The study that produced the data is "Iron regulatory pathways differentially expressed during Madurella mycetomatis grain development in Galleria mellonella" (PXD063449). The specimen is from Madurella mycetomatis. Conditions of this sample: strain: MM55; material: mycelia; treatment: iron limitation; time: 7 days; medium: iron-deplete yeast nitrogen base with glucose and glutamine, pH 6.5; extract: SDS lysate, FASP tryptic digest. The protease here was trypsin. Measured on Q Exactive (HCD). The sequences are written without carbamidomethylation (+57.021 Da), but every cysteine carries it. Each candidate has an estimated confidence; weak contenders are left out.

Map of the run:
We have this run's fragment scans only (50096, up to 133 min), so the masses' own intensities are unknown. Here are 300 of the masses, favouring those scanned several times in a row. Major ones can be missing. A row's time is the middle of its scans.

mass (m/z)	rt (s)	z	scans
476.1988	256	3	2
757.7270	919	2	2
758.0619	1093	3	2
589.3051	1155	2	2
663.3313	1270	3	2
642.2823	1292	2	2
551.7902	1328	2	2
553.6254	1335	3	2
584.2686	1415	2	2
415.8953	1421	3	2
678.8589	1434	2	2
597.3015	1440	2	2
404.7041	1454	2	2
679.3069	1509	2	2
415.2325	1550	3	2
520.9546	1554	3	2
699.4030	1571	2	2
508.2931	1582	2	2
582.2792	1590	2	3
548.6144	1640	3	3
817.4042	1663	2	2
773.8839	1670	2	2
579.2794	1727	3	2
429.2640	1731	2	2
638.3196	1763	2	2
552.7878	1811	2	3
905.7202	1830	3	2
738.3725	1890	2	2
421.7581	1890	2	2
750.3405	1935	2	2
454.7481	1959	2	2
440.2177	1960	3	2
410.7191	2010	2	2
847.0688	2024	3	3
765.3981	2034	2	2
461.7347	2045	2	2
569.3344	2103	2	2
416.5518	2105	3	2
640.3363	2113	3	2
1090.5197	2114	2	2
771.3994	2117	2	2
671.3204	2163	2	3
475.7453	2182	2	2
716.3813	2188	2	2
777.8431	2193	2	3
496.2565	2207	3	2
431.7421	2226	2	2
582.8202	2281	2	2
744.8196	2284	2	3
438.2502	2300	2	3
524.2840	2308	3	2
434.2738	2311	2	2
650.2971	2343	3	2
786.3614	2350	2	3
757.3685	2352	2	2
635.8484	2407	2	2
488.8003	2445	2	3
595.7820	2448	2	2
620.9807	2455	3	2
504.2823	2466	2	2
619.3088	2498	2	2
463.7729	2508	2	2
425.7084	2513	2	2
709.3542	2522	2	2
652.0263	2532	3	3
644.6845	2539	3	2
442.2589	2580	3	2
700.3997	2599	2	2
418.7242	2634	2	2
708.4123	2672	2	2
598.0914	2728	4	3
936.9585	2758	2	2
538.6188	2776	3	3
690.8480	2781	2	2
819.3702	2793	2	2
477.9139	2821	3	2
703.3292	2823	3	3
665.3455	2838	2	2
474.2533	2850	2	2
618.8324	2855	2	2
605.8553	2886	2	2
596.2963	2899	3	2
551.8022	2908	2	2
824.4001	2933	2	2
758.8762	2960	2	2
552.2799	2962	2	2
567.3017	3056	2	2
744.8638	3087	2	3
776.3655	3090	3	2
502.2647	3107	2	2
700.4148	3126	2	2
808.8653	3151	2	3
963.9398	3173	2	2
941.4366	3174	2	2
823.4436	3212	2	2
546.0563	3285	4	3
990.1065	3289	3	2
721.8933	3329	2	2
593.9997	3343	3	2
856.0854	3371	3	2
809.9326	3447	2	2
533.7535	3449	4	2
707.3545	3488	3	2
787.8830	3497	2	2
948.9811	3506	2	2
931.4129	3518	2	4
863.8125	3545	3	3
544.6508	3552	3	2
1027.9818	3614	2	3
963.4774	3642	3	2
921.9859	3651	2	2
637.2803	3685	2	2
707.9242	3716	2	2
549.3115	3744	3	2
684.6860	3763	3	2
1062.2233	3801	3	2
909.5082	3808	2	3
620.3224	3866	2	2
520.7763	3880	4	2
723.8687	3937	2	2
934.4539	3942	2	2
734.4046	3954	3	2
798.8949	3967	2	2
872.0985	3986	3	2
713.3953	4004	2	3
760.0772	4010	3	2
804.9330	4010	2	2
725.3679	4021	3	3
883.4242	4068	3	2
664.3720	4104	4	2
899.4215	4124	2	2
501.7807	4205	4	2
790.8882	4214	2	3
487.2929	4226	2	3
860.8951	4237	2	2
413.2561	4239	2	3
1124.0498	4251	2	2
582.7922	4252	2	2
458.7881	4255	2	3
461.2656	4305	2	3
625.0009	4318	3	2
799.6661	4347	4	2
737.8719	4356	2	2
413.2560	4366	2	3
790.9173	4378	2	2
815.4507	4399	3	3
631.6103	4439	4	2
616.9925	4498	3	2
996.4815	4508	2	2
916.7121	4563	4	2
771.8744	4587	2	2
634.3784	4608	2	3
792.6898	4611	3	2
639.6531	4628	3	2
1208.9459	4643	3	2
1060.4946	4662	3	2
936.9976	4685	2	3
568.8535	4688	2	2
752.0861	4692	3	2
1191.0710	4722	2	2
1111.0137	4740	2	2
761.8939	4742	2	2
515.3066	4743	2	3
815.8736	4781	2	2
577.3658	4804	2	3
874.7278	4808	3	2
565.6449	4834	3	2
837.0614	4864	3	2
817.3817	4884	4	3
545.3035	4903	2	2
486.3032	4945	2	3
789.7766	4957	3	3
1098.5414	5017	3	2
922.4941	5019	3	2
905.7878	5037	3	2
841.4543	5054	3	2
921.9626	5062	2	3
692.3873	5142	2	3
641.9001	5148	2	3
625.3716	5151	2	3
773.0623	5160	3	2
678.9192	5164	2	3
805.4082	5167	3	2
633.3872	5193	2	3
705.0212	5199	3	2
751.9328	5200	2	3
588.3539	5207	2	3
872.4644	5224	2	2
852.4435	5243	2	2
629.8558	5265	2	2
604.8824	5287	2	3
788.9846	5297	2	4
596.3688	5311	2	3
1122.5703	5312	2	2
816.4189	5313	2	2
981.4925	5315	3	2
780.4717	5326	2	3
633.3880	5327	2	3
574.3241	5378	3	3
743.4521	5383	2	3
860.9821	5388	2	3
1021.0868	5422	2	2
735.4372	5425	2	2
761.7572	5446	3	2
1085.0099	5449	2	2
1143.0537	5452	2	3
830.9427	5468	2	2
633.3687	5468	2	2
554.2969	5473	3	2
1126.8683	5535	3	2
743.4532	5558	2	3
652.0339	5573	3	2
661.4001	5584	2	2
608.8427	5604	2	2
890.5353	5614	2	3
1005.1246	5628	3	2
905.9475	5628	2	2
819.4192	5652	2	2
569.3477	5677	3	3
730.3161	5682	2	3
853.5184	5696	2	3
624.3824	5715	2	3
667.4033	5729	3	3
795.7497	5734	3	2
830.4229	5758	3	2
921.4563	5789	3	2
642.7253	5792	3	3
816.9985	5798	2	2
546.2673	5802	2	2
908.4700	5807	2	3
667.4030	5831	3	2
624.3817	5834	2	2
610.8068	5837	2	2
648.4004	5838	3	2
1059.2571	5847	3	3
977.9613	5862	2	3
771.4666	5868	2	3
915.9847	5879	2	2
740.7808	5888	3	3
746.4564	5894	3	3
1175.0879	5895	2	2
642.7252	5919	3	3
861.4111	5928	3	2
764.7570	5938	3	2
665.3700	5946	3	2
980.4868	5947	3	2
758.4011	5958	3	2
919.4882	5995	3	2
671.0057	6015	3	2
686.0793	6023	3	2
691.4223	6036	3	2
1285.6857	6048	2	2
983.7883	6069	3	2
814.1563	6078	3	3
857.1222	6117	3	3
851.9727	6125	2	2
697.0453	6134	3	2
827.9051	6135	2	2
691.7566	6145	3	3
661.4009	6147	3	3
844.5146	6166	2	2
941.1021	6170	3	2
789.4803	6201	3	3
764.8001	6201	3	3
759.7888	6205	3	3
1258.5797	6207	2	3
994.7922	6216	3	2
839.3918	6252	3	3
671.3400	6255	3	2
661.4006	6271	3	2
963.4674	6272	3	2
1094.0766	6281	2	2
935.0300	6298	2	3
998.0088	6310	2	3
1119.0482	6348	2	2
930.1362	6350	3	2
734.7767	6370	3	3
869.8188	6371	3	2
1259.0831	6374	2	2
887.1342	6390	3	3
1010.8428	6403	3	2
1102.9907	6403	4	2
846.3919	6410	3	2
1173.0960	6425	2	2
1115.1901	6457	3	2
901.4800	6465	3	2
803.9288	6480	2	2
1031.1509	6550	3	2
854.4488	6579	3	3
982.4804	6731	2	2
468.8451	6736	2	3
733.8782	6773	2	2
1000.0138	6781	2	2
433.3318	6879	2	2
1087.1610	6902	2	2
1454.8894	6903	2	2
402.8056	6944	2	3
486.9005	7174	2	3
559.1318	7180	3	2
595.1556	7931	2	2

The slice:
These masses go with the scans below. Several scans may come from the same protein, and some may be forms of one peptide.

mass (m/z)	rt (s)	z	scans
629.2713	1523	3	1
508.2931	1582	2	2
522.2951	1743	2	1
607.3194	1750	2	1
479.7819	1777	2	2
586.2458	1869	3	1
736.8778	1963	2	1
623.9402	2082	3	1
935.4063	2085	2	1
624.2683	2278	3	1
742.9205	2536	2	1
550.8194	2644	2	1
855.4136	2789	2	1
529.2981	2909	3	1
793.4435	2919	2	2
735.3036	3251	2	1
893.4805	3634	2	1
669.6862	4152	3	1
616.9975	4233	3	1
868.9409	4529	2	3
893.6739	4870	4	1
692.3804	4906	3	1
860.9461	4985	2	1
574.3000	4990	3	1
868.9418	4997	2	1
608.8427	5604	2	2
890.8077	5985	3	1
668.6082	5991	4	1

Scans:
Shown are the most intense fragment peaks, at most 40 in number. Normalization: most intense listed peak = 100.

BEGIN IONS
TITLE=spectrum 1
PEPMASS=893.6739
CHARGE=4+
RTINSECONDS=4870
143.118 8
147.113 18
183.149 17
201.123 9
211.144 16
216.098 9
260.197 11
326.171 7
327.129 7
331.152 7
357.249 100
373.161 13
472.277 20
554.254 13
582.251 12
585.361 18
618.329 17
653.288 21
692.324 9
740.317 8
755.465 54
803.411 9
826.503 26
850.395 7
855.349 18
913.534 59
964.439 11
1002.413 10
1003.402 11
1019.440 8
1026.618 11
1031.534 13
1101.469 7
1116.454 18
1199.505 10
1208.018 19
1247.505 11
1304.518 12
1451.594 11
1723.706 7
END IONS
Call: LSDEHASDFNMGFNSAKGEYVDMISAGILDPLK (99%)
Peak assignments: y3+ at 357.249 | y9+ at 913.534 | y7+ at 755.465 | y8+ at 826.503 | b6+ at 653.288 | y4+ at 472.277 | b22++ at 1208.018 | b10+ at 1116.454 | y5+ at 585.361 | b8+ at 855.349 | y1+ at 147.113 | PL-CO internal at 183.149 | PL internal at 211.144 | a5+ at 554.254 | b5+ at 582.251 | b12+ at 1304.518 | b13+ at 1451.594 | b11+ at 1247.505 | y10+ at 1026.618 | y2+ at 260.197 | b9+ at 1002.413 | b22-NH3++ at 1199.505 | b2+ at 201.123 | SAG internal at 216.098 | b19++ at 1019.440 | b7+ at 740.317 | LDP internal at 326.171 | b16+ at 1723.706

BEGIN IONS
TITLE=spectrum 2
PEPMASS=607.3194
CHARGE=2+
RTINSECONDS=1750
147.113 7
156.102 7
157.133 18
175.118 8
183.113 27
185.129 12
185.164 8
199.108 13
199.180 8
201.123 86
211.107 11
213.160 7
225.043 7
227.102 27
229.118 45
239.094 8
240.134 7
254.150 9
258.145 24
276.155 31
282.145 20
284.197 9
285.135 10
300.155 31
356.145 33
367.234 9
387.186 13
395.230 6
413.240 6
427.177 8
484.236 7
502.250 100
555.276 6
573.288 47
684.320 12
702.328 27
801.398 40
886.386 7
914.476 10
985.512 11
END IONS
Call: EVAIVEAPEEK (99%)
Peak assignments: y4+ at 502.250 | a2+ at 201.123 | y5+ at 573.288 | b2+ at 229.118 | y7+ at 801.398 | PEE internal at 356.145 | b3+ at 300.155 | y2+ at 276.155 | y6+ at 702.328 | PE internal at 227.102 | y2-H2O+ at 258.145 | b3-H2O+ at 282.145 | AI-CO internal at 157.133 | PE-CO internal at 199.108 | y3-H2O+ at 387.186 | y6-H2O+ at 684.320 | AI internal at 185.129 | b2-H2O+ at 211.107 | y9+ at 985.512 | y8+ at 914.476 | VAI internal at 284.197 | IV-CO internal at 185.164 | y4-H2O+ at 484.236 | y1+ at 147.113 | IV internal at 213.160 | b4-H2O+ at 395.230 | y5-H2O+ at 555.276 | b4+ at 413.240

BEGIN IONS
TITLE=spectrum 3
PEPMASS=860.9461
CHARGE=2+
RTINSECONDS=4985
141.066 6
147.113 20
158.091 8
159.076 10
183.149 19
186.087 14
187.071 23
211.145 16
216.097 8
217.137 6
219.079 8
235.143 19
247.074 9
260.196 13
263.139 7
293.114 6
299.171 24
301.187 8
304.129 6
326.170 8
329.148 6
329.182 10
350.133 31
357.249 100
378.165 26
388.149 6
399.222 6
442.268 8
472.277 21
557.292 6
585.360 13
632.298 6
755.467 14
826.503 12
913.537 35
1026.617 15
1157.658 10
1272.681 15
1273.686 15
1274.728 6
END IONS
Relative to scan 1, the neutral mass is about 1850.79 Da lighter. Recurring here: scan 1's y2+, y3+, y4+, y5+, y7+, y8+, y9+ and y10+.
Call: GEYVDMISAGILDPLK (99%)
Peak assignments: y3+ at 357.249 | y9+ at 913.537 | b3+ at 350.133 | YVD internal at 378.165 | b2+ at 187.071 | y4+ at 472.277 | y1+ at 147.113 | PL-CO internal at 183.149 | YV-CO internal at 235.143 | PL internal at 211.145 | y10+ at 1026.617 | y12+ isotope at 1273.686 | y12+ at 1272.681 | y7+ at 755.467 | y2+ at 260.196 | y5+ at 585.360 | y8+ at 826.503 | ISAG internal at 329.182 | a2+ at 159.076 | y11+ at 1157.658 | DM internal at 247.074 | DM-CO internal at 219.079 | LDP internal at 326.170 | SAG internal at 216.097 | YV internal at 263.139 | GILD internal at 399.222 | EY internal at 293.114

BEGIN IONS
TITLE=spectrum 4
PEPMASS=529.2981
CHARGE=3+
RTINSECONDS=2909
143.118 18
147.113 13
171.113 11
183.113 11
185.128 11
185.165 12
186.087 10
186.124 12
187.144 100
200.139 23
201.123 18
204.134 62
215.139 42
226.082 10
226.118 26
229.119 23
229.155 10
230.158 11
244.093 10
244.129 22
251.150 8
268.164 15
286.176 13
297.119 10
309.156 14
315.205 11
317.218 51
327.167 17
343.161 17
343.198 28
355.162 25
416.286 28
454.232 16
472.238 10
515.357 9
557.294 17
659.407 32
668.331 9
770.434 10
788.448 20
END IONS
Call: TIVENAGLEGSVVIGK (99%)
Peak assignments: a2+ at 187.144 | y2+ at 204.134 | y3+ at 317.218 | b2+ at 215.139 | y7+ at 659.407 | y4+ at 416.286 | GSVV internal at 343.198 | GSV-H2O internal at 226.118 | VE internal at 229.119 | GSV internal at 244.129 | y8+ at 788.448 | GL-CO internal at 143.118 | VE-CO internal at 201.123 | b5+ at 557.294 | VEN internal at 343.161 | SVV-H2O internal at 268.164 | y1+ at 147.113 | SVV internal at 286.176 | y2-H2O+ at 186.124 | GL internal at 171.113 | EN internal at 244.093 | y8-H2O+ at 770.434 | EN-H2O internal at 226.082 | NA internal at 186.087 | y5+ at 515.357 | b7-NH3+ at 668.331

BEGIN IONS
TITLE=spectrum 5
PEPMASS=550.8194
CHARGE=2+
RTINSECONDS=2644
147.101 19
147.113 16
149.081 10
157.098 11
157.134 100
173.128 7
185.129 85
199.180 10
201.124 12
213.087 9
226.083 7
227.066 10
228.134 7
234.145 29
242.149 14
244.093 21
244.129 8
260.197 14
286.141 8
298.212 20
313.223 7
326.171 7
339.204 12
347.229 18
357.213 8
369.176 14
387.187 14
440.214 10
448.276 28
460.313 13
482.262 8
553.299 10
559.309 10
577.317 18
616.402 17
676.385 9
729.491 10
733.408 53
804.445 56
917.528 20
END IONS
Call: DQQLGVSIIK (90%)
Peak assignments: b2+ at 244.093 | y6+ at 616.402 | y1+ at 147.113 | y2+ at 260.197 | y4+ at 460.313 | y7+ at 729.491 | b2-NH3+ at 227.066 | b2-H2O+ at 226.083

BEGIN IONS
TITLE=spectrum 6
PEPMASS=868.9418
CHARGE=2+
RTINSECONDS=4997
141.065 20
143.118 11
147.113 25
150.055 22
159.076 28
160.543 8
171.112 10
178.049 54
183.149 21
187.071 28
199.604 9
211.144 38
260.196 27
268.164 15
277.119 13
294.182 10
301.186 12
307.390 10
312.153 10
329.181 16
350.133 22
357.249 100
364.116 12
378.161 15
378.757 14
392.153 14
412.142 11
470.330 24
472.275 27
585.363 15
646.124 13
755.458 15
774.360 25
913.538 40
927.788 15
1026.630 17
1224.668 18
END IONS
Relative to scan 3, this peptide measures about 15.99 Da heavier. Recurring here: scan 3's y1+, y2+, y3+, y4+, y5+, y7+, y9+ and y10+.
Call: GEYVDM(+15.99)ISAGILDPLK (99%)
Peak assignments: y3+ at 357.249 | y9+ at 913.538 | PL internal at 211.144 | a2+ at 159.076 | b2+ at 187.071 | y2+ at 260.196 | y4+ at 472.275 | y1+ at 147.113 | b3+ at 350.133 | PL-CO internal at 183.149 | y10+ at 1026.630 | ISAG internal at 329.181 | y7+ at 755.458 | y5+ at 585.363 | GI-CO internal at 143.118 | GI internal at 171.112

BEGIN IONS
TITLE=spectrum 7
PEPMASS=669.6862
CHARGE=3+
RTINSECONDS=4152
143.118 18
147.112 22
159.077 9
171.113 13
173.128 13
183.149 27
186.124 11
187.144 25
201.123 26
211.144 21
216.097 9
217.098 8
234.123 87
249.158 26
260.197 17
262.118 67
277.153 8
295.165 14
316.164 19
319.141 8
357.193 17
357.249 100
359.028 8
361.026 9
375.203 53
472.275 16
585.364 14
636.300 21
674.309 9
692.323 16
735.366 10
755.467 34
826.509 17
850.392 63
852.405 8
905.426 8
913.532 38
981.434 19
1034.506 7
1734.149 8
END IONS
Relative to scan 3, the neutral mass is about 286.16 Da heavier. Recurring here: scan 3's y1+, y2+, y3+, y4+, y5+, y7+, y8+ and y9+. Shifted by that mass: scan 3's b3+ to 636.300 (b6+ here).
Call: SAKGEYVDMISAGILDPLK (99%)
Peak assignments: y3+ at 357.249 | b8+ at 850.392 | y9+ at 913.532 | y7+ at 755.467 | PL-CO internal at 183.149 | IS internal at 201.123 | y1+ at 147.112 | PL internal at 211.144 | b6+ at 636.300 | b9+ at 981.434 | GI-CO internal at 143.118 | y8+ at 826.509 | y2+ at 260.197 | y4+ at 472.275 | y5+ at 585.364 | IS-CO internal at 173.128 | GI internal at 171.113 | KG internal at 186.124 | b7+ at 735.366 | b2+ at 159.077 | SAG internal at 216.097

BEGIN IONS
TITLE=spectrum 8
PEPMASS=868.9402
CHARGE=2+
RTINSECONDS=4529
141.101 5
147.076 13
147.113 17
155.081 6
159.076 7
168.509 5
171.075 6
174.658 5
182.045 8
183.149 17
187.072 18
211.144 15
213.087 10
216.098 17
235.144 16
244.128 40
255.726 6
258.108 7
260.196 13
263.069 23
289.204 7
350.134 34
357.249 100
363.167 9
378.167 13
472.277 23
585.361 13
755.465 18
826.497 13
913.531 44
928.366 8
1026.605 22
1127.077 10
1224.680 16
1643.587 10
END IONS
The same precursor as scan 6, but 8 min earlier. Recurring here: that scan's b3+, y1+, y2+, y3+, y4+, y5+, y7+ and y9+.
Call: GEYVDM(+15.99)ISAGILDPLK (99%)
Peak assignments: y3+ at 357.249 | y9+ at 913.531 | b3+ at 350.134 | y4+ at 472.277 | DM(+15.99) internal at 263.069 | y10+ at 1026.605 | b2+ at 187.072 | y7+ at 755.465 | SAG internal at 216.098 | PL-CO internal at 183.149 | y1+ at 147.113 | y12-CH4SO+ at 1224.680 | PL internal at 211.144 | y5+ at 585.361 | YVD internal at 378.167 | y2+ at 260.196 | y8+ at 826.497 | DP internal at 213.087 | a2+ at 159.076

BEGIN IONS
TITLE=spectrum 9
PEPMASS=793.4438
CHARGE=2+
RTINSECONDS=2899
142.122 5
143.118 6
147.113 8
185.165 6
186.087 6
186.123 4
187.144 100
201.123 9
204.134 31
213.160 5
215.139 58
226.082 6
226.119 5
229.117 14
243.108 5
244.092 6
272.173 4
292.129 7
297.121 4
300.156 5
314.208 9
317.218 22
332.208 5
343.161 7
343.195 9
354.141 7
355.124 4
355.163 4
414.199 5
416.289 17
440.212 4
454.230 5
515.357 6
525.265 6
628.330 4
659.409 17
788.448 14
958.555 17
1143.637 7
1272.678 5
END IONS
Same neutral mass as scan 4, in a different charge state and at about the same time. Shared peaks include that scan's b2+, y1+, y2+, y3+, y4+, y5+, y7+ and y8+.
Call: TIVENAGLEGSVVIGK (99%)
Peak assignments: a2+ at 187.144 | b2+ at 215.139 | y2+ at 204.134 | y3+ at 317.218 | y10+ at 958.555 | y4+ at 416.289 | y7+ at 659.409 | y8+ at 788.448 | VE internal at 229.117 | VE-CO internal at 201.123 | b3+ at 314.208 | GSVV internal at 343.195 | y1+ at 147.113 | VEN internal at 343.161 | y12+ at 1143.637 | NA internal at 186.087 | y5+ at 515.357 | EN-H2O internal at 226.082 | IV-CO internal at 185.165 | EN internal at 244.092 | IV internal at 213.160 | GLE internal at 300.156 | NAG internal at 243.108 | VENA internal at 414.199 | y13+ at 1272.678 | b6+ at 628.330 | y2-H2O+ at 186.123

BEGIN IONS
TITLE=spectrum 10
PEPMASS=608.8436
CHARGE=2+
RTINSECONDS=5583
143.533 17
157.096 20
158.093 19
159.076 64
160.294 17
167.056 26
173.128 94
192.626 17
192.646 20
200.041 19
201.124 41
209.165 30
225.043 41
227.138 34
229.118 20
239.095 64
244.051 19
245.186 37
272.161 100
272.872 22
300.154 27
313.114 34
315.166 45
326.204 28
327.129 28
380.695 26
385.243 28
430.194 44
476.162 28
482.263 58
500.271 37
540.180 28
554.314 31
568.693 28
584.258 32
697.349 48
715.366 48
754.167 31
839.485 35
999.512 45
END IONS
Call: TGLIDASGVASLL (99%)
Peak assignments: b3+ at 272.161 | b2+ at 159.076 | b5-H2O+ at 482.263 | b8-H2O+ at 697.349 | b8+ at 715.366 | ASGV internal at 315.166 | y2+ at 245.186 | b5+ at 500.271 | b4+ at 385.243 | IDA internal at 300.154

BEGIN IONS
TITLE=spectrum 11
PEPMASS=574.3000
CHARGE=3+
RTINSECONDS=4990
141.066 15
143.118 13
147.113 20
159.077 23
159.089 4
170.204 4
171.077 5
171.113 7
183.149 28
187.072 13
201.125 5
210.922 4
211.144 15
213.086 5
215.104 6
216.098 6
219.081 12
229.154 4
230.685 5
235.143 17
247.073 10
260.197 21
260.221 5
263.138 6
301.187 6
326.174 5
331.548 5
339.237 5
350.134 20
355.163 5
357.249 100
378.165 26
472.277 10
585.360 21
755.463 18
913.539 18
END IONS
Same neutral mass as scan 3, in a different charge state and at about the same time. Shared peaks include scan 3's b3+, y1+, y2+, y3+, y4+, y5+, y7+ and y9+.
Call: GEYVDMISAGILDPLK (99%)
Peak assignments: y3+ at 357.249 | PL-CO internal at 183.149 | YVD internal at 378.165 | a2+ at 159.077 | y5+ at 585.360 | y2+ at 260.197 | y1+ at 147.113 | b3+ at 350.134 | y7+ at 755.463 | y9+ at 913.539 | YV-CO internal at 235.143 | PL internal at 211.144 | b2+ at 187.072 | GI-CO internal at 143.118 | DM-CO internal at 219.081 | y4+ at 472.277 | DM internal at 247.073 | GI internal at 171.113 | SAG internal at 216.098 | YV internal at 263.138 | VD internal at 215.104 | DP internal at 213.086 | LDP internal at 326.174 | y3-H2O+ at 339.237 | IS internal at 201.125

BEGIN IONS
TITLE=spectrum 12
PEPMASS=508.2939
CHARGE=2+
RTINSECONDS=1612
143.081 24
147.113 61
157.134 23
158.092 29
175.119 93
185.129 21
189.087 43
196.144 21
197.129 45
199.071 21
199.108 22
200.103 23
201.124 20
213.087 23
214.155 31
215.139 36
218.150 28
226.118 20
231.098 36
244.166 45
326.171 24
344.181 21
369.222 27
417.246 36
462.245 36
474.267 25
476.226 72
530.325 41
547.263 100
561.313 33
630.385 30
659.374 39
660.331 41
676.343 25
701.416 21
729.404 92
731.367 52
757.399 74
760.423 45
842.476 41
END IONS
Call: AALTEIAQAK (95%)
Peak assignments: y1+ at 147.113 | y7+ at 760.423 | y5+ at 530.325 | y6+ at 659.374 | y4+ at 417.246 | y2+ at 218.150 | b2+ at 143.081 | y2-NH3+ at 201.124

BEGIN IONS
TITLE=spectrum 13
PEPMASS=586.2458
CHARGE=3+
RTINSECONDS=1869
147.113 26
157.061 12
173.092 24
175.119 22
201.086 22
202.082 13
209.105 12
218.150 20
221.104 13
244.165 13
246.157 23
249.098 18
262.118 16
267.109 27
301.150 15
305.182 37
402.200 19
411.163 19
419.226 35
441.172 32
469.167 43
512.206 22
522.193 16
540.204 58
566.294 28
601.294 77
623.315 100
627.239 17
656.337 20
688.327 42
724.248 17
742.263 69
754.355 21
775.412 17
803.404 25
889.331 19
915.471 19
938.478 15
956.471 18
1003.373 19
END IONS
Call: SDEHASDFNMGFNSAK (99%)
Peak assignments: y6+ at 623.315 | b7+ at 742.263 | b5+ at 540.204 | b4+ at 469.167 | y3+ at 305.182 | y4+ at 419.226 | a4+ at 441.172 | y5+ at 566.294 | EH internal at 267.109 | y1+ at 147.113 | a5+ at 512.206 | y7+ at 754.355 | y2+ at 218.150 | b9+ at 1003.373 | y4-NH3+ at 402.200 | HASD internal at 411.163 | b8+ at 889.331 | EH-H2O internal at 249.098 | b7-H2O+ at 724.248 | b6+ at 627.239 | FN internal at 262.118 | b5-H2O+ at 522.193 | NS internal at 202.082 | HA internal at 209.105

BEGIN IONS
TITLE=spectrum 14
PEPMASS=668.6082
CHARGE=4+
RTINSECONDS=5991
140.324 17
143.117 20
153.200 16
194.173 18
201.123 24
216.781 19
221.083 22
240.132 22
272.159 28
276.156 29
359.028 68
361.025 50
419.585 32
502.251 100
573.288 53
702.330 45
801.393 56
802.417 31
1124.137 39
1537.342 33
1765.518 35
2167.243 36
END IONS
Call: TGLIDASGVASLLGTTEVAIVEAPEEK as its M+1 isotope (60%); else something unlisted (40%)
Peak assignments: y4+ at 502.251 | y7+ at 801.393 | y5+ at 573.288 | y6+ at 702.330 | y2+ at 276.156 | b3+ at 272.159

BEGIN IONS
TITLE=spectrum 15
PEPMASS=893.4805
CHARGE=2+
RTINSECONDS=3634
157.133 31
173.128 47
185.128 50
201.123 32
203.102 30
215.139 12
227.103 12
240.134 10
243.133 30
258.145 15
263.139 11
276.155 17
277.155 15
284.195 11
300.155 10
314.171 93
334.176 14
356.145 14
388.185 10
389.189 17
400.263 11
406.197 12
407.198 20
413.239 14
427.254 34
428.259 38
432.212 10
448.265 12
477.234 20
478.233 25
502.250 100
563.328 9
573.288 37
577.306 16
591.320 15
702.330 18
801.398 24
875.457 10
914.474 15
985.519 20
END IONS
Against scan 2, the neutral mass is about 572.32 Da heavier. The peaks in common include that scan's y2+, y4+, y5+, y6+, y7+, y8+ and y9+.
Call: SLLGTTEVAIVEAPEEK (99%)
Peak assignments: y4+ at 502.250 | a2+ at 173.128 | y5+ at 573.288 | b2+ at 201.123 | y7+ at 801.398 | y9+ at 985.519 | y6+ at 702.330 | y2+ at 276.155 | y8+ at 914.474 | y2-H2O+ at 258.145 | PEE internal at 356.145 | EVAI internal at 413.239 | LLG internal at 284.195 | EVA internal at 300.155

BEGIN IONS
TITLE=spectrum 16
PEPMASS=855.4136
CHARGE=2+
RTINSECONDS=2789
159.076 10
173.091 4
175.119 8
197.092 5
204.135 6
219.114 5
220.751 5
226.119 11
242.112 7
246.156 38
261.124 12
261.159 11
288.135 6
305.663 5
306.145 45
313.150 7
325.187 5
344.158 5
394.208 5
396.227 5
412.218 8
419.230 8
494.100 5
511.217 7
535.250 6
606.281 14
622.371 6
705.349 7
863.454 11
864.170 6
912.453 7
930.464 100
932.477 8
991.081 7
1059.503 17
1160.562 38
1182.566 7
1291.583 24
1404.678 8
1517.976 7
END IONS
Call: SAFLMTEPQVASSDAR (99%)
Peak assignments: y9+ at 930.464 | b3+ at 306.145 | y11+ at 1160.562 | y2+ at 246.156 | y12+ at 1291.583 | y10+ at 1059.503 | y6+ at 606.281 | PQ internal at 226.119 | FL internal at 261.159 | b2+ at 159.076 | b4+ at 419.230 | y13+ at 1404.678 | y1+ at 175.119 | y9-H2O+ at 912.453 | y7+ at 705.349 | y5+ at 535.250 | b3-H2O+ at 288.135 | AF internal at 219.114 | y3-NH3+ at 344.158 | PQVA internal at 396.227 | PQV internal at 325.187

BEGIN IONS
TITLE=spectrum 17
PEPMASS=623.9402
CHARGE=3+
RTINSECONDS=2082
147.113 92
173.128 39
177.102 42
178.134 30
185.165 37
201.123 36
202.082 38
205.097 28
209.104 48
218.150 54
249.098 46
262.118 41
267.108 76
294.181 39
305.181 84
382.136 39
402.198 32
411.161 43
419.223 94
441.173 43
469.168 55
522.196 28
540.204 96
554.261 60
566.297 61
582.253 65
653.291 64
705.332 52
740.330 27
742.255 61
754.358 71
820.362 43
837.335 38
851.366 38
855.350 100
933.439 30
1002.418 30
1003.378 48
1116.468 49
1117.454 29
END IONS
Relative to scan 13, the neutral mass is about 113.08 Da heavier. The peaks in common include that scan's y1+, y2+, y3+, y4+, y5+ and y7+. Moved by the same mass: scan 13's b4+ to 582.253 (b5+ here), b5+ to 653.291 (b6+ here), b6+ to 740.330 (b7+ here), b7+ to 855.350 (b8+ here), b8+ to 1002.418 (b9+ here).
Call: LSDEHASDFNMGFNSAK (99%)
Peak assignments: b8+ at 855.350 | y4+ at 419.223 | y1+ at 147.113 | y3+ at 305.181 | EH internal at 267.108 | y7+ at 754.358 | b5+ at 582.253 | b6+ at 653.291 | y5+ at 566.297 | a5+ at 554.261 | SDEH internal at 469.168 | y2+ at 218.150 | b10+ at 1116.468 | HA internal at 209.104 | EH-H2O internal at 249.098 | HASD internal at 411.161 | GF-CO internal at 177.102 | FN internal at 262.118 | DEH internal at 382.136 | a2+ at 173.128 | y8-NH3+ at 851.366 | NS internal at 202.082 | b8-H2O+ at 837.335 | b2+ at 201.123 | y4-NH3+ at 402.198 | b9+ at 1002.418 | GF internal at 205.097 | b7+ at 740.330

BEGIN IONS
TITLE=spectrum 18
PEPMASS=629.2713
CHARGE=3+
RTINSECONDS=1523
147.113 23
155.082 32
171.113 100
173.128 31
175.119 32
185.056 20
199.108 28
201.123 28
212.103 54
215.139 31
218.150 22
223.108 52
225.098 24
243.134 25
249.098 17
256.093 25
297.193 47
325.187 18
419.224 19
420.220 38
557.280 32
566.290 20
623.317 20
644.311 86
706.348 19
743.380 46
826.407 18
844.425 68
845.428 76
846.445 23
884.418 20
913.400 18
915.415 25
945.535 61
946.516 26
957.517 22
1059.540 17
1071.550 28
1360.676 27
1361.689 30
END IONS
Relative to scan 17, the neutral mass is about 15.99 Da heavier. The peaks in common include scan 17's b2+, y1+, y2+, y4+ and y5+.
Call: LSDEHASDFNM(+15.99)GFNSAK (90%)
Peak assignments: a2+ at 173.128 | b2+ at 201.123 | y1+ at 147.113 | y2+ at 218.150 | y6+ at 623.317 | y5+ at 566.290 | y7-CH4SO+ at 706.348 | y4+ at 419.224
Likely also present: TPPGGISTTNLTVSHSASR [z=3] - y1+ at 175.119 | b2+ at 199.108 | y4+ at 420.220 | y5+ at 557.280 | y6+ at 644.311 | y7+ at 743.380 | y8+ at 844.425 | y10+ at 1071.550 | y13+ at 1360.676

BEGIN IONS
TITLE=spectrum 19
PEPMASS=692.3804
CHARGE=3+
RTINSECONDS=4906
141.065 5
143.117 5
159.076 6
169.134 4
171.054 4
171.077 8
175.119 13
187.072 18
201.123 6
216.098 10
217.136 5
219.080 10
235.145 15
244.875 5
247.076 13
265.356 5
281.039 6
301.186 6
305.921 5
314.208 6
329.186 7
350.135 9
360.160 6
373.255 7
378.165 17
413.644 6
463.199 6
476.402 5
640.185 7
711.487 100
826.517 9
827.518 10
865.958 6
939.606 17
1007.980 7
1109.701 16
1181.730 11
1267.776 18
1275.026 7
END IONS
Relative to scan 11, this peptide measures about 354.24 Da heavier. Shared peaks include scan 11's b2+ and b3+. Moved by the same mass: scan 11's y3+ to 711.487 (y6+ here), y4+ to 826.517 (y7+ here), y5+ to 939.606 (y8+ here), y7+ to 1109.701 (y10+ here), y9+ to 1267.776 (y12+ here).
Call: GEYVDMISAGILDPLKVVR (99%)
Peak assignments: y6+ at 711.487 | b2+ at 187.072 | y12+ at 1267.776 | y8+ at 939.606 | YVD internal at 378.165 | y10+ at 1109.701 | DM internal at 247.076 | y1+ at 175.119 | DM-CO internal at 219.080 | SAG internal at 216.098 | b3+ at 350.135 | y7+ at 826.517 | y3+ at 373.255 | IS internal at 201.123 | DMI internal at 360.160 | a2+ at 159.076

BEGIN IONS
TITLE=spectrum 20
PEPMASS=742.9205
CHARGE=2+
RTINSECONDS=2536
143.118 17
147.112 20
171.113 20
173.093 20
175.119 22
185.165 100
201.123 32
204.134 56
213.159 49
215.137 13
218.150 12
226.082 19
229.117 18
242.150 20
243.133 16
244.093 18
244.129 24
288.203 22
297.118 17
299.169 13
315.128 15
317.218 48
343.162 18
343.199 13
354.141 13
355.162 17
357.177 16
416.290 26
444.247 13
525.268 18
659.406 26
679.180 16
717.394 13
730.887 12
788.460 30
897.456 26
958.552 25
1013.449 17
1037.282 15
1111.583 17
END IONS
Compared with scan 4, the neutral mass is about 101.05 Da lighter. Recurring here: scan 4's y1+, y2+, y3+, y4+, y7+ and y8+.
Call: IVENAGLEGSVVIGK (99%)
Peak assignments: a2+ at 185.165 | y2+ at 204.134 | b2+ at 213.159 | y3+ at 317.218 | VE-CO internal at 201.123 | y8+ at 788.460 | y4+ at 416.290 | y7+ at 659.406 | y10+ at 958.552 | GSV internal at 244.129 | GL internal at 171.113 | AGL internal at 242.150 | y1+ at 147.112 | EN-H2O internal at 226.082 | VEN internal at 343.162 | EN internal at 244.093 | VE internal at 229.117 | ENA-H2O internal at 297.118 | GL-CO internal at 143.118 | GLEG internal at 357.177 | LE internal at 243.133 | ENA internal at 315.128 | GSVV internal at 343.199 | LE-CO internal at 215.137

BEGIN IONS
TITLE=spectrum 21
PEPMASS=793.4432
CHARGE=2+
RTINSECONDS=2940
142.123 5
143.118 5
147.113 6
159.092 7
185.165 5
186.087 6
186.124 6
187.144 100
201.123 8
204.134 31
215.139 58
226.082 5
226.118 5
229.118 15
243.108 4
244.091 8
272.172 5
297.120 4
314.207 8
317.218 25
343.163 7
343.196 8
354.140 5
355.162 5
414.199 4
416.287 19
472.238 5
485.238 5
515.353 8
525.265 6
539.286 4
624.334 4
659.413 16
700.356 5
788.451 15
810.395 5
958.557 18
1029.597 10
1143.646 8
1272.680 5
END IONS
The same neutral mass as scan 4, in a different charge state. Recurring here: scan 4's b2+, y1+, y2+, y3+, y4+, y5+, y7+ and y8+.
Call: TIVENAGLEGSVVIGK (99%)
Peak assignments: a2+ at 187.144 | b2+ at 215.139 | y2+ at 204.134 | y3+ at 317.218 | y4+ at 416.287 | y10+ at 958.557 | y7+ at 659.413 | y8+ at 788.451 | VE internal at 229.118 | y11+ at 1029.597 | b3+ at 314.207 | y5+ at 515.353 | y12+ at 1143.646 | GSVV internal at 343.196 | VE-CO internal at 201.123 | EN internal at 244.091 | VEN internal at 343.163 | y2-H2O+ at 186.124 | y1+ at 147.113 | NA internal at 186.087 | EN-H2O internal at 226.082 | y13+ at 1272.680 | VENA internal at 414.199 | b5-H2O+ at 539.286 | NAG internal at 243.108

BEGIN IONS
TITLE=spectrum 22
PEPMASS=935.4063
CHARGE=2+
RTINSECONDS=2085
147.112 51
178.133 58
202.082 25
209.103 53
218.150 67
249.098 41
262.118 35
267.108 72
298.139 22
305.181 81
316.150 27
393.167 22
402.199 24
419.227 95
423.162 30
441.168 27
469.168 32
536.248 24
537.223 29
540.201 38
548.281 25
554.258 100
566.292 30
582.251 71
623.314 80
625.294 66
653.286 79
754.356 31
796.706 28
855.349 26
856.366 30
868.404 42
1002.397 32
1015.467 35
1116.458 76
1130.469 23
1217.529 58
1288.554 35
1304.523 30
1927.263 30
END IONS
The same neutral mass as scan 17, in a different charge state and at about the same time. The peaks in common include that scan's b8+, b10+, y1+, y2+, y3+, y4+, y5+ and y7+.
Call: LSDEHASDFNMGFNSAK (99%)
Peak assignments: a5+ at 554.258 | y4+ at 419.227 | y3+ at 305.181 | y6+ at 623.314 | b6+ at 653.286 | b10+ at 1116.458 | EH internal at 267.108 | b5+ at 582.251 | y2+ at 218.150 | a6+ at 625.294 | y11+ at 1217.529 | HA internal at 209.103 | y1+ at 147.112 | y8+ at 868.404 | EH-H2O internal at 249.098 | FN internal at 262.118 | y9+ at 1015.467 | y12+ at 1288.554 | SDEH internal at 469.168 | y7+ at 754.356 | b12+ at 1304.523 | y5+ at 566.292 | b3+ at 316.150 | b8+ at 855.349 | y5-H2O+ at 548.281 | NS internal at 202.082 | y4-NH3+ at 402.199 | b3-H2O+ at 298.139

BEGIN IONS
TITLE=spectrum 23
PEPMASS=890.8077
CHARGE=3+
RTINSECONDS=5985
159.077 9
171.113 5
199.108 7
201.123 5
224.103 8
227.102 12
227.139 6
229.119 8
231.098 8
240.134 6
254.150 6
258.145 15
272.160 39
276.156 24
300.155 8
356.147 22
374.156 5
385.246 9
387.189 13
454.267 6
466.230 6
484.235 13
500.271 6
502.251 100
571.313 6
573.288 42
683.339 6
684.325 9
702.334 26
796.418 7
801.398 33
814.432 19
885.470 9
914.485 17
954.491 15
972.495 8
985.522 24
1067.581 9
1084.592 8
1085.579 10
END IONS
Against scan 15, the neutral mass is about 884.45 Da heavier. Recurring here: scan 15's y2+, y4+, y5+, y6+, y7+, y8+ and y9+. Moved by the same mass: scan 15's b2+ to 1085.579 (b12+ here).
Call: TGLIDASGVASLLGTTEVAIVEAPEEK (99%)
Peak assignments: y4+ at 502.251 | y5+ at 573.288 | b3+ at 272.160 | y7+ at 801.398 | y6+ at 702.334 | y9+ at 985.522 | y2+ at 276.156 | PEE internal at 356.147 | b9+ at 814.432 | y8+ at 914.485 | y2-H2O+ at 258.145 | b11-H2O+ at 954.491 | y3-H2O+ at 387.189 | y4-H2O+ at 484.235 | PE internal at 227.102 | b12+ at 1085.579 | b4+ at 385.246 | b12-H2O+ at 1067.581 | b10+ at 885.470 | b2+ at 159.077 | y6-H2O+ at 684.325 | TE internal at 231.098 | IDA internal at 300.155 | y10+ at 1084.592 | b11+ at 972.495 | ID internal at 229.119 | b9-H2O+ at 796.418 | PE-CO internal at 199.108 | b3-H2O+ at 254.150 | b5+ at 500.271 | b6+ at 571.313 | SL internal at 201.123 | GL internal at 171.113

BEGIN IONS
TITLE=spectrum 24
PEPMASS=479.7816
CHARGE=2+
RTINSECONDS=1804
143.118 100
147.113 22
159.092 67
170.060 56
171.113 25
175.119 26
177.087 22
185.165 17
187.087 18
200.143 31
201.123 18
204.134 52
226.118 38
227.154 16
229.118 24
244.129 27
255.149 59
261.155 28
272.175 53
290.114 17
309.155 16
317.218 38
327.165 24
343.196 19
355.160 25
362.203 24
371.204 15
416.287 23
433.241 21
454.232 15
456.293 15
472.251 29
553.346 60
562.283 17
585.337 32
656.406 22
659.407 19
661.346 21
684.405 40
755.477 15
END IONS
Relative to scan 20, this peptide measures about 526.28 Da lighter. Shared peaks include scan 20's y1+, y2+, y3+, y4+ and y7+.
Call: GLEGSVVIGK (99%)
Peak assignments: a2+ at 143.118 | y2+ at 204.134 | GSV-H2O internal at 226.118 | y3+ at 317.218 | GSV internal at 244.129 | b2+ at 171.113 | y4+ at 416.287 | y1+ at 147.113 | y7+ at 659.407 | GSVV internal at 343.196

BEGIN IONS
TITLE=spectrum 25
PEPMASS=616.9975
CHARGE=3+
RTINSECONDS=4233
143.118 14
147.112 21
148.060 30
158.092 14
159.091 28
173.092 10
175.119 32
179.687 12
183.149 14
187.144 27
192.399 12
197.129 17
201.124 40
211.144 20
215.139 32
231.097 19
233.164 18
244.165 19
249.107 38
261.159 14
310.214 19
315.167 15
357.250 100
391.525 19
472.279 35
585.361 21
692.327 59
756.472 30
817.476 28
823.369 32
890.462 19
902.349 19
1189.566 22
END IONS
Against scan 11, this peptide measures about 128.09 Da heavier. Recurring here: scan 11's y1+, y3+, y4+ and y5+. Shifted by that mass: scan 11's b2+ to 315.167 (b3+ here).
Call: KGEYVDMISAGILDPLK (90%)
Peak assignments: y3+ at 357.250 | b6+ at 692.327 | y4+ at 472.279 | b7+ at 823.369 | y1+ at 147.112 | y5+ at 585.361 | b3+ at 315.167

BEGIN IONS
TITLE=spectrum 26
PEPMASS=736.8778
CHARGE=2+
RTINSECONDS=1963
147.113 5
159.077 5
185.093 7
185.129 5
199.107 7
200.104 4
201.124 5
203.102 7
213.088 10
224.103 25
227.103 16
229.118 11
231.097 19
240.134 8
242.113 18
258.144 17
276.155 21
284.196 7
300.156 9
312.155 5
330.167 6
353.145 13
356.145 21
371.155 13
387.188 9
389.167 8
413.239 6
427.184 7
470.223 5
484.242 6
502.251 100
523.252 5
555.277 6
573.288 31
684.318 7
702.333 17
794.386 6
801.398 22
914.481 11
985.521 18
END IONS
Compared with scan 2, the neutral mass is about 259.12 Da heavier. Recurring here: that scan's y1+, y2+, y4+, y5+, y6+, y7+, y8+ and y9+.
Call: GTTEVAIVEAPEEK (99%)
Peak assignments: y4+ at 502.251 | y5+ at 573.288 | y7+ at 801.398 | PEE internal at 356.145 | y2+ at 276.155 | TE internal at 231.097 | y9+ at 985.521 | b3-H2O+ at 242.113 | y6+ at 702.333 | y2-H2O+ at 258.144 | PE internal at 227.103 | b4-H2O+ at 371.155 | y8+ at 914.481 | EV internal at 229.118 | TE-H2O internal at 213.088 | EVA internal at 300.156 | y3-H2O+ at 387.188 | b4+ at 389.167 | y6-H2O+ at 684.318 | EAPE internal at 427.184 | TT-H2O internal at 185.093 | PE-CO internal at 199.107 | TT internal at 203.102 | VAI internal at 284.196 | EVAI internal at 413.239 | y5-H2O+ at 555.277 | y4-H2O+ at 484.242 | TEV internal at 330.167 | EV-CO internal at 201.124 | AI internal at 185.129 | b2+ at 159.077 | TEV-H2O internal at 312.155 | y1+ at 147.113 | b5-H2O+ at 470.223

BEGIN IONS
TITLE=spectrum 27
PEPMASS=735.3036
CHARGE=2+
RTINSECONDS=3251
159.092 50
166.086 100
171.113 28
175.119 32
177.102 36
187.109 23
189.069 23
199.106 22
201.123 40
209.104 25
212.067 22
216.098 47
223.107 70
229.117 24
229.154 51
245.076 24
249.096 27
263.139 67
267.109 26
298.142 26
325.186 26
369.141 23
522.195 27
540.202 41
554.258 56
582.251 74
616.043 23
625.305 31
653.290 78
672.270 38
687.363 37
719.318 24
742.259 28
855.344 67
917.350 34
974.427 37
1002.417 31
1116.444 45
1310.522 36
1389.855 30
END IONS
Against scan 22, this peptide measures about 400.21 Da lighter. Recurring here: scan 22's b5+, b6+, b8+ and b10+. Moved by the same mass: that scan's y5+ to 166.086 (y1+ here), y6+ to 223.107 (y2+ here).
Call: LSDEHASDFNMGF (99%)
Peak assignments: y1+ at 166.086 | b6+ at 653.290 | b5+ at 582.251 | y2+ at 223.107 | b8+ at 855.344 | a5+ at 554.258 | b10+ at 1116.444 | b2+ at 201.123 | b9+ at 1002.417 | b3-H2O+ at 298.142

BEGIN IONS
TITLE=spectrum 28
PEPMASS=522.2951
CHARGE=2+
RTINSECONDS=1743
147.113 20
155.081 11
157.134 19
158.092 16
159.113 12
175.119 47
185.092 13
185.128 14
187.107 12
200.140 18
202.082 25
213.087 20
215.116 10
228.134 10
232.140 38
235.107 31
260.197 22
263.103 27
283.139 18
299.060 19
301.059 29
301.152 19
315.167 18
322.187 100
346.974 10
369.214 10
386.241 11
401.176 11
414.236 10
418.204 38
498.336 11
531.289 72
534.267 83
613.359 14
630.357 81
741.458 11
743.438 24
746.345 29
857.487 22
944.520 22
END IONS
Call: VSNLVLGEGR (99%)
Peak assignments: y6+ at 630.357 | y5+ at 531.289 | y1+ at 175.119 | y4+ at 418.204 | y2+ at 232.140 | SN internal at 202.082 | y7+ at 743.438 | y9+ at 944.520 | y8+ at 857.487 | b3+ at 301.152 | NL-CO internal at 200.140 | b3-H2O+ at 283.139 | SNL internal at 315.167 | y1-NH3+ at 158.092 | a2+ at 159.113 | b2+ at 187.107 | a4+ at 386.241 | y4-NH3+ at 401.176 | b4+ at 414.236 | NL internal at 228.134 | y2-NH3+ at 215.116

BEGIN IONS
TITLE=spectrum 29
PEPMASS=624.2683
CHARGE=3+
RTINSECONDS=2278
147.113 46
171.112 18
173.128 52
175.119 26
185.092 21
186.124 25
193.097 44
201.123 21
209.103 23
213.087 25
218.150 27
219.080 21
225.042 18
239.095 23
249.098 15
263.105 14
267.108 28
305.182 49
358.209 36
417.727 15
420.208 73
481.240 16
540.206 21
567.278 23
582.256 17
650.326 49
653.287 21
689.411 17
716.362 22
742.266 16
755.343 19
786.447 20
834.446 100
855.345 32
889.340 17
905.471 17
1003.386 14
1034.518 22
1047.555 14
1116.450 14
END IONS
Against scan 17, the neutral mass is about 0.98 Da heavier. The peaks in common include that scan's b2+, b5+, b6+, b8+, b10+, y1+, y2+ and y3+. Shifted by that mass: scan 17's y4+ to 420.208, y5+ to 567.278, y7+ to 755.343.
Call: LSDEHASDFNMGFN(+0.98)SAK (99%)
Peak assignments: y4+ at 420.208 | a2+ at 173.128 | y3+ at 305.182 | y1+ at 147.113 | b8+ at 855.345 | y2+ at 218.150 | y5+ at 567.278 | b6+ at 653.287 | b2+ at 201.123 | y7+ at 755.343 | b5+ at 582.256 | b10+ at 1116.450

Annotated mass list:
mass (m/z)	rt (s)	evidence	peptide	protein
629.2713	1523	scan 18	LSDEHASDFNM(+15.99)GFNSAK	Heat shock protein 60 (A0A175WCI9)
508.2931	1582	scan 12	AALTEIAQAK	Acyl-CoA dehydrogenase family member 11 (A0A175W5A0)
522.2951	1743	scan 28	VSNLVLGEGR	Acyl-CoA dehydrogenase family member 11 (A0A175W5A0)
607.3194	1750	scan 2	EVAIVEAPEEK	Heat shock protein 60 (A0A175WCI9)
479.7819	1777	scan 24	GLEGSVVIGK	Heat shock protein 60 (A0A175WCI9)
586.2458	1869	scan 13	SDEHASDFNMGFNSAK	Heat shock protein 60 (A0A175WCI9)
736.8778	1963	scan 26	GTTEVAIVEAPEEK	Heat shock protein 60 (A0A175WCI9)
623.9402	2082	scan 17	LSDEHASDFNMGFNSAK	Heat shock protein 60 (A0A175WCI9)
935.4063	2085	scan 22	LSDEHASDFNMGFNSAK	Heat shock protein 60 (A0A175WCI9)
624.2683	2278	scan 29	LSDEHASDFNMGFN(+0.98)SAK	Heat shock protein 60 (A0A175WCI9)
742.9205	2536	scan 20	IVENAGLEGSVVIGK	Heat shock protein 60 (A0A175WCI9)
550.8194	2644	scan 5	DQQLGVSIIK	Heat shock protein 60 (A0A175WCI9)
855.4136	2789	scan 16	SAFLMTEPQVASSDAR	Acyl-CoA dehydrogenase family member 11 (A0A175W5A0)
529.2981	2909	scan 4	TIVENAGLEGSVVIGK	Heat shock protein 60 (A0A175WCI9)
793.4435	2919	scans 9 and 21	TIVENAGLEGSVVIGK	Heat shock protein 60 (A0A175WCI9)
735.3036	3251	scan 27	LSDEHASDFNMGF	Heat shock protein 60 (A0A175WCI9)
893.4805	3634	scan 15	SLLGTTEVAIVEAPEEK	Heat shock protein 60 (A0A175WCI9)
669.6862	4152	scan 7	SAKGEYVDMISAGILDPLK	Heat shock protein 60 (A0A175WCI9)
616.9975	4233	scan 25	KGEYVDMISAGILDPLK	Heat shock protein 60 (A0A175WCI9)
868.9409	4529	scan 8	GEYVDM(+15.99)ISAGILDPLK	Heat shock protein 60 (A0A175WCI9)
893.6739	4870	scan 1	LSDEHASDFNMGFNSAKGEYVDMISAGILDPLK	Heat shock protein 60 (A0A175WCI9)
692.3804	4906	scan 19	GEYVDMISAGILDPLKVVR	Heat shock protein 60 (A0A175WCI9)
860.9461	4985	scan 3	GEYVDMISAGILDPLK	Heat shock protein 60 (A0A175WCI9)
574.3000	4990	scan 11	GEYVDMISAGILDPLK	Heat shock protein 60 (A0A175WCI9)
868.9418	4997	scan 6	GEYVDM(+15.99)ISAGILDPLK	Heat shock protein 60 (A0A175WCI9)
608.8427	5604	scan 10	TGLIDASGVASLL	Heat shock protein 60 (A0A175WCI9)
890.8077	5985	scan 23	TGLIDASGVASLLGTTEVAIVEAPEEK	Heat shock protein 60 (A0A175WCI9)
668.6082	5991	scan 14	TGLIDASGVASLLGTTEVAIVEAPEEK as its M+1 isotope (uncertain)	Heat shock protein 60 (A0A175WCI9), if the peptide is right

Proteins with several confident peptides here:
- Scans 1, 2, 3, 4, 5, 6, 7, 8, 9, 10, 11, 13, 15, 17, 18, 19, 20, 21, 22, 23, 24, 25, 26, 27 and 29: 17 peptides of Heat shock protein 60 (MMYC01_201385, A0A175WCI9). These scans cover residues 463-472 and 481-559 of its 581 residues. Scan 14 may belong here too.
- Scans 12, 16 and 28: 3 peptides of Acyl-CoA dehydrogenase family member 11 (MMYC01_203646, A0A175W5A0). These scans cover residues 143-158, 250-259 and 344-353 of its 433 residues.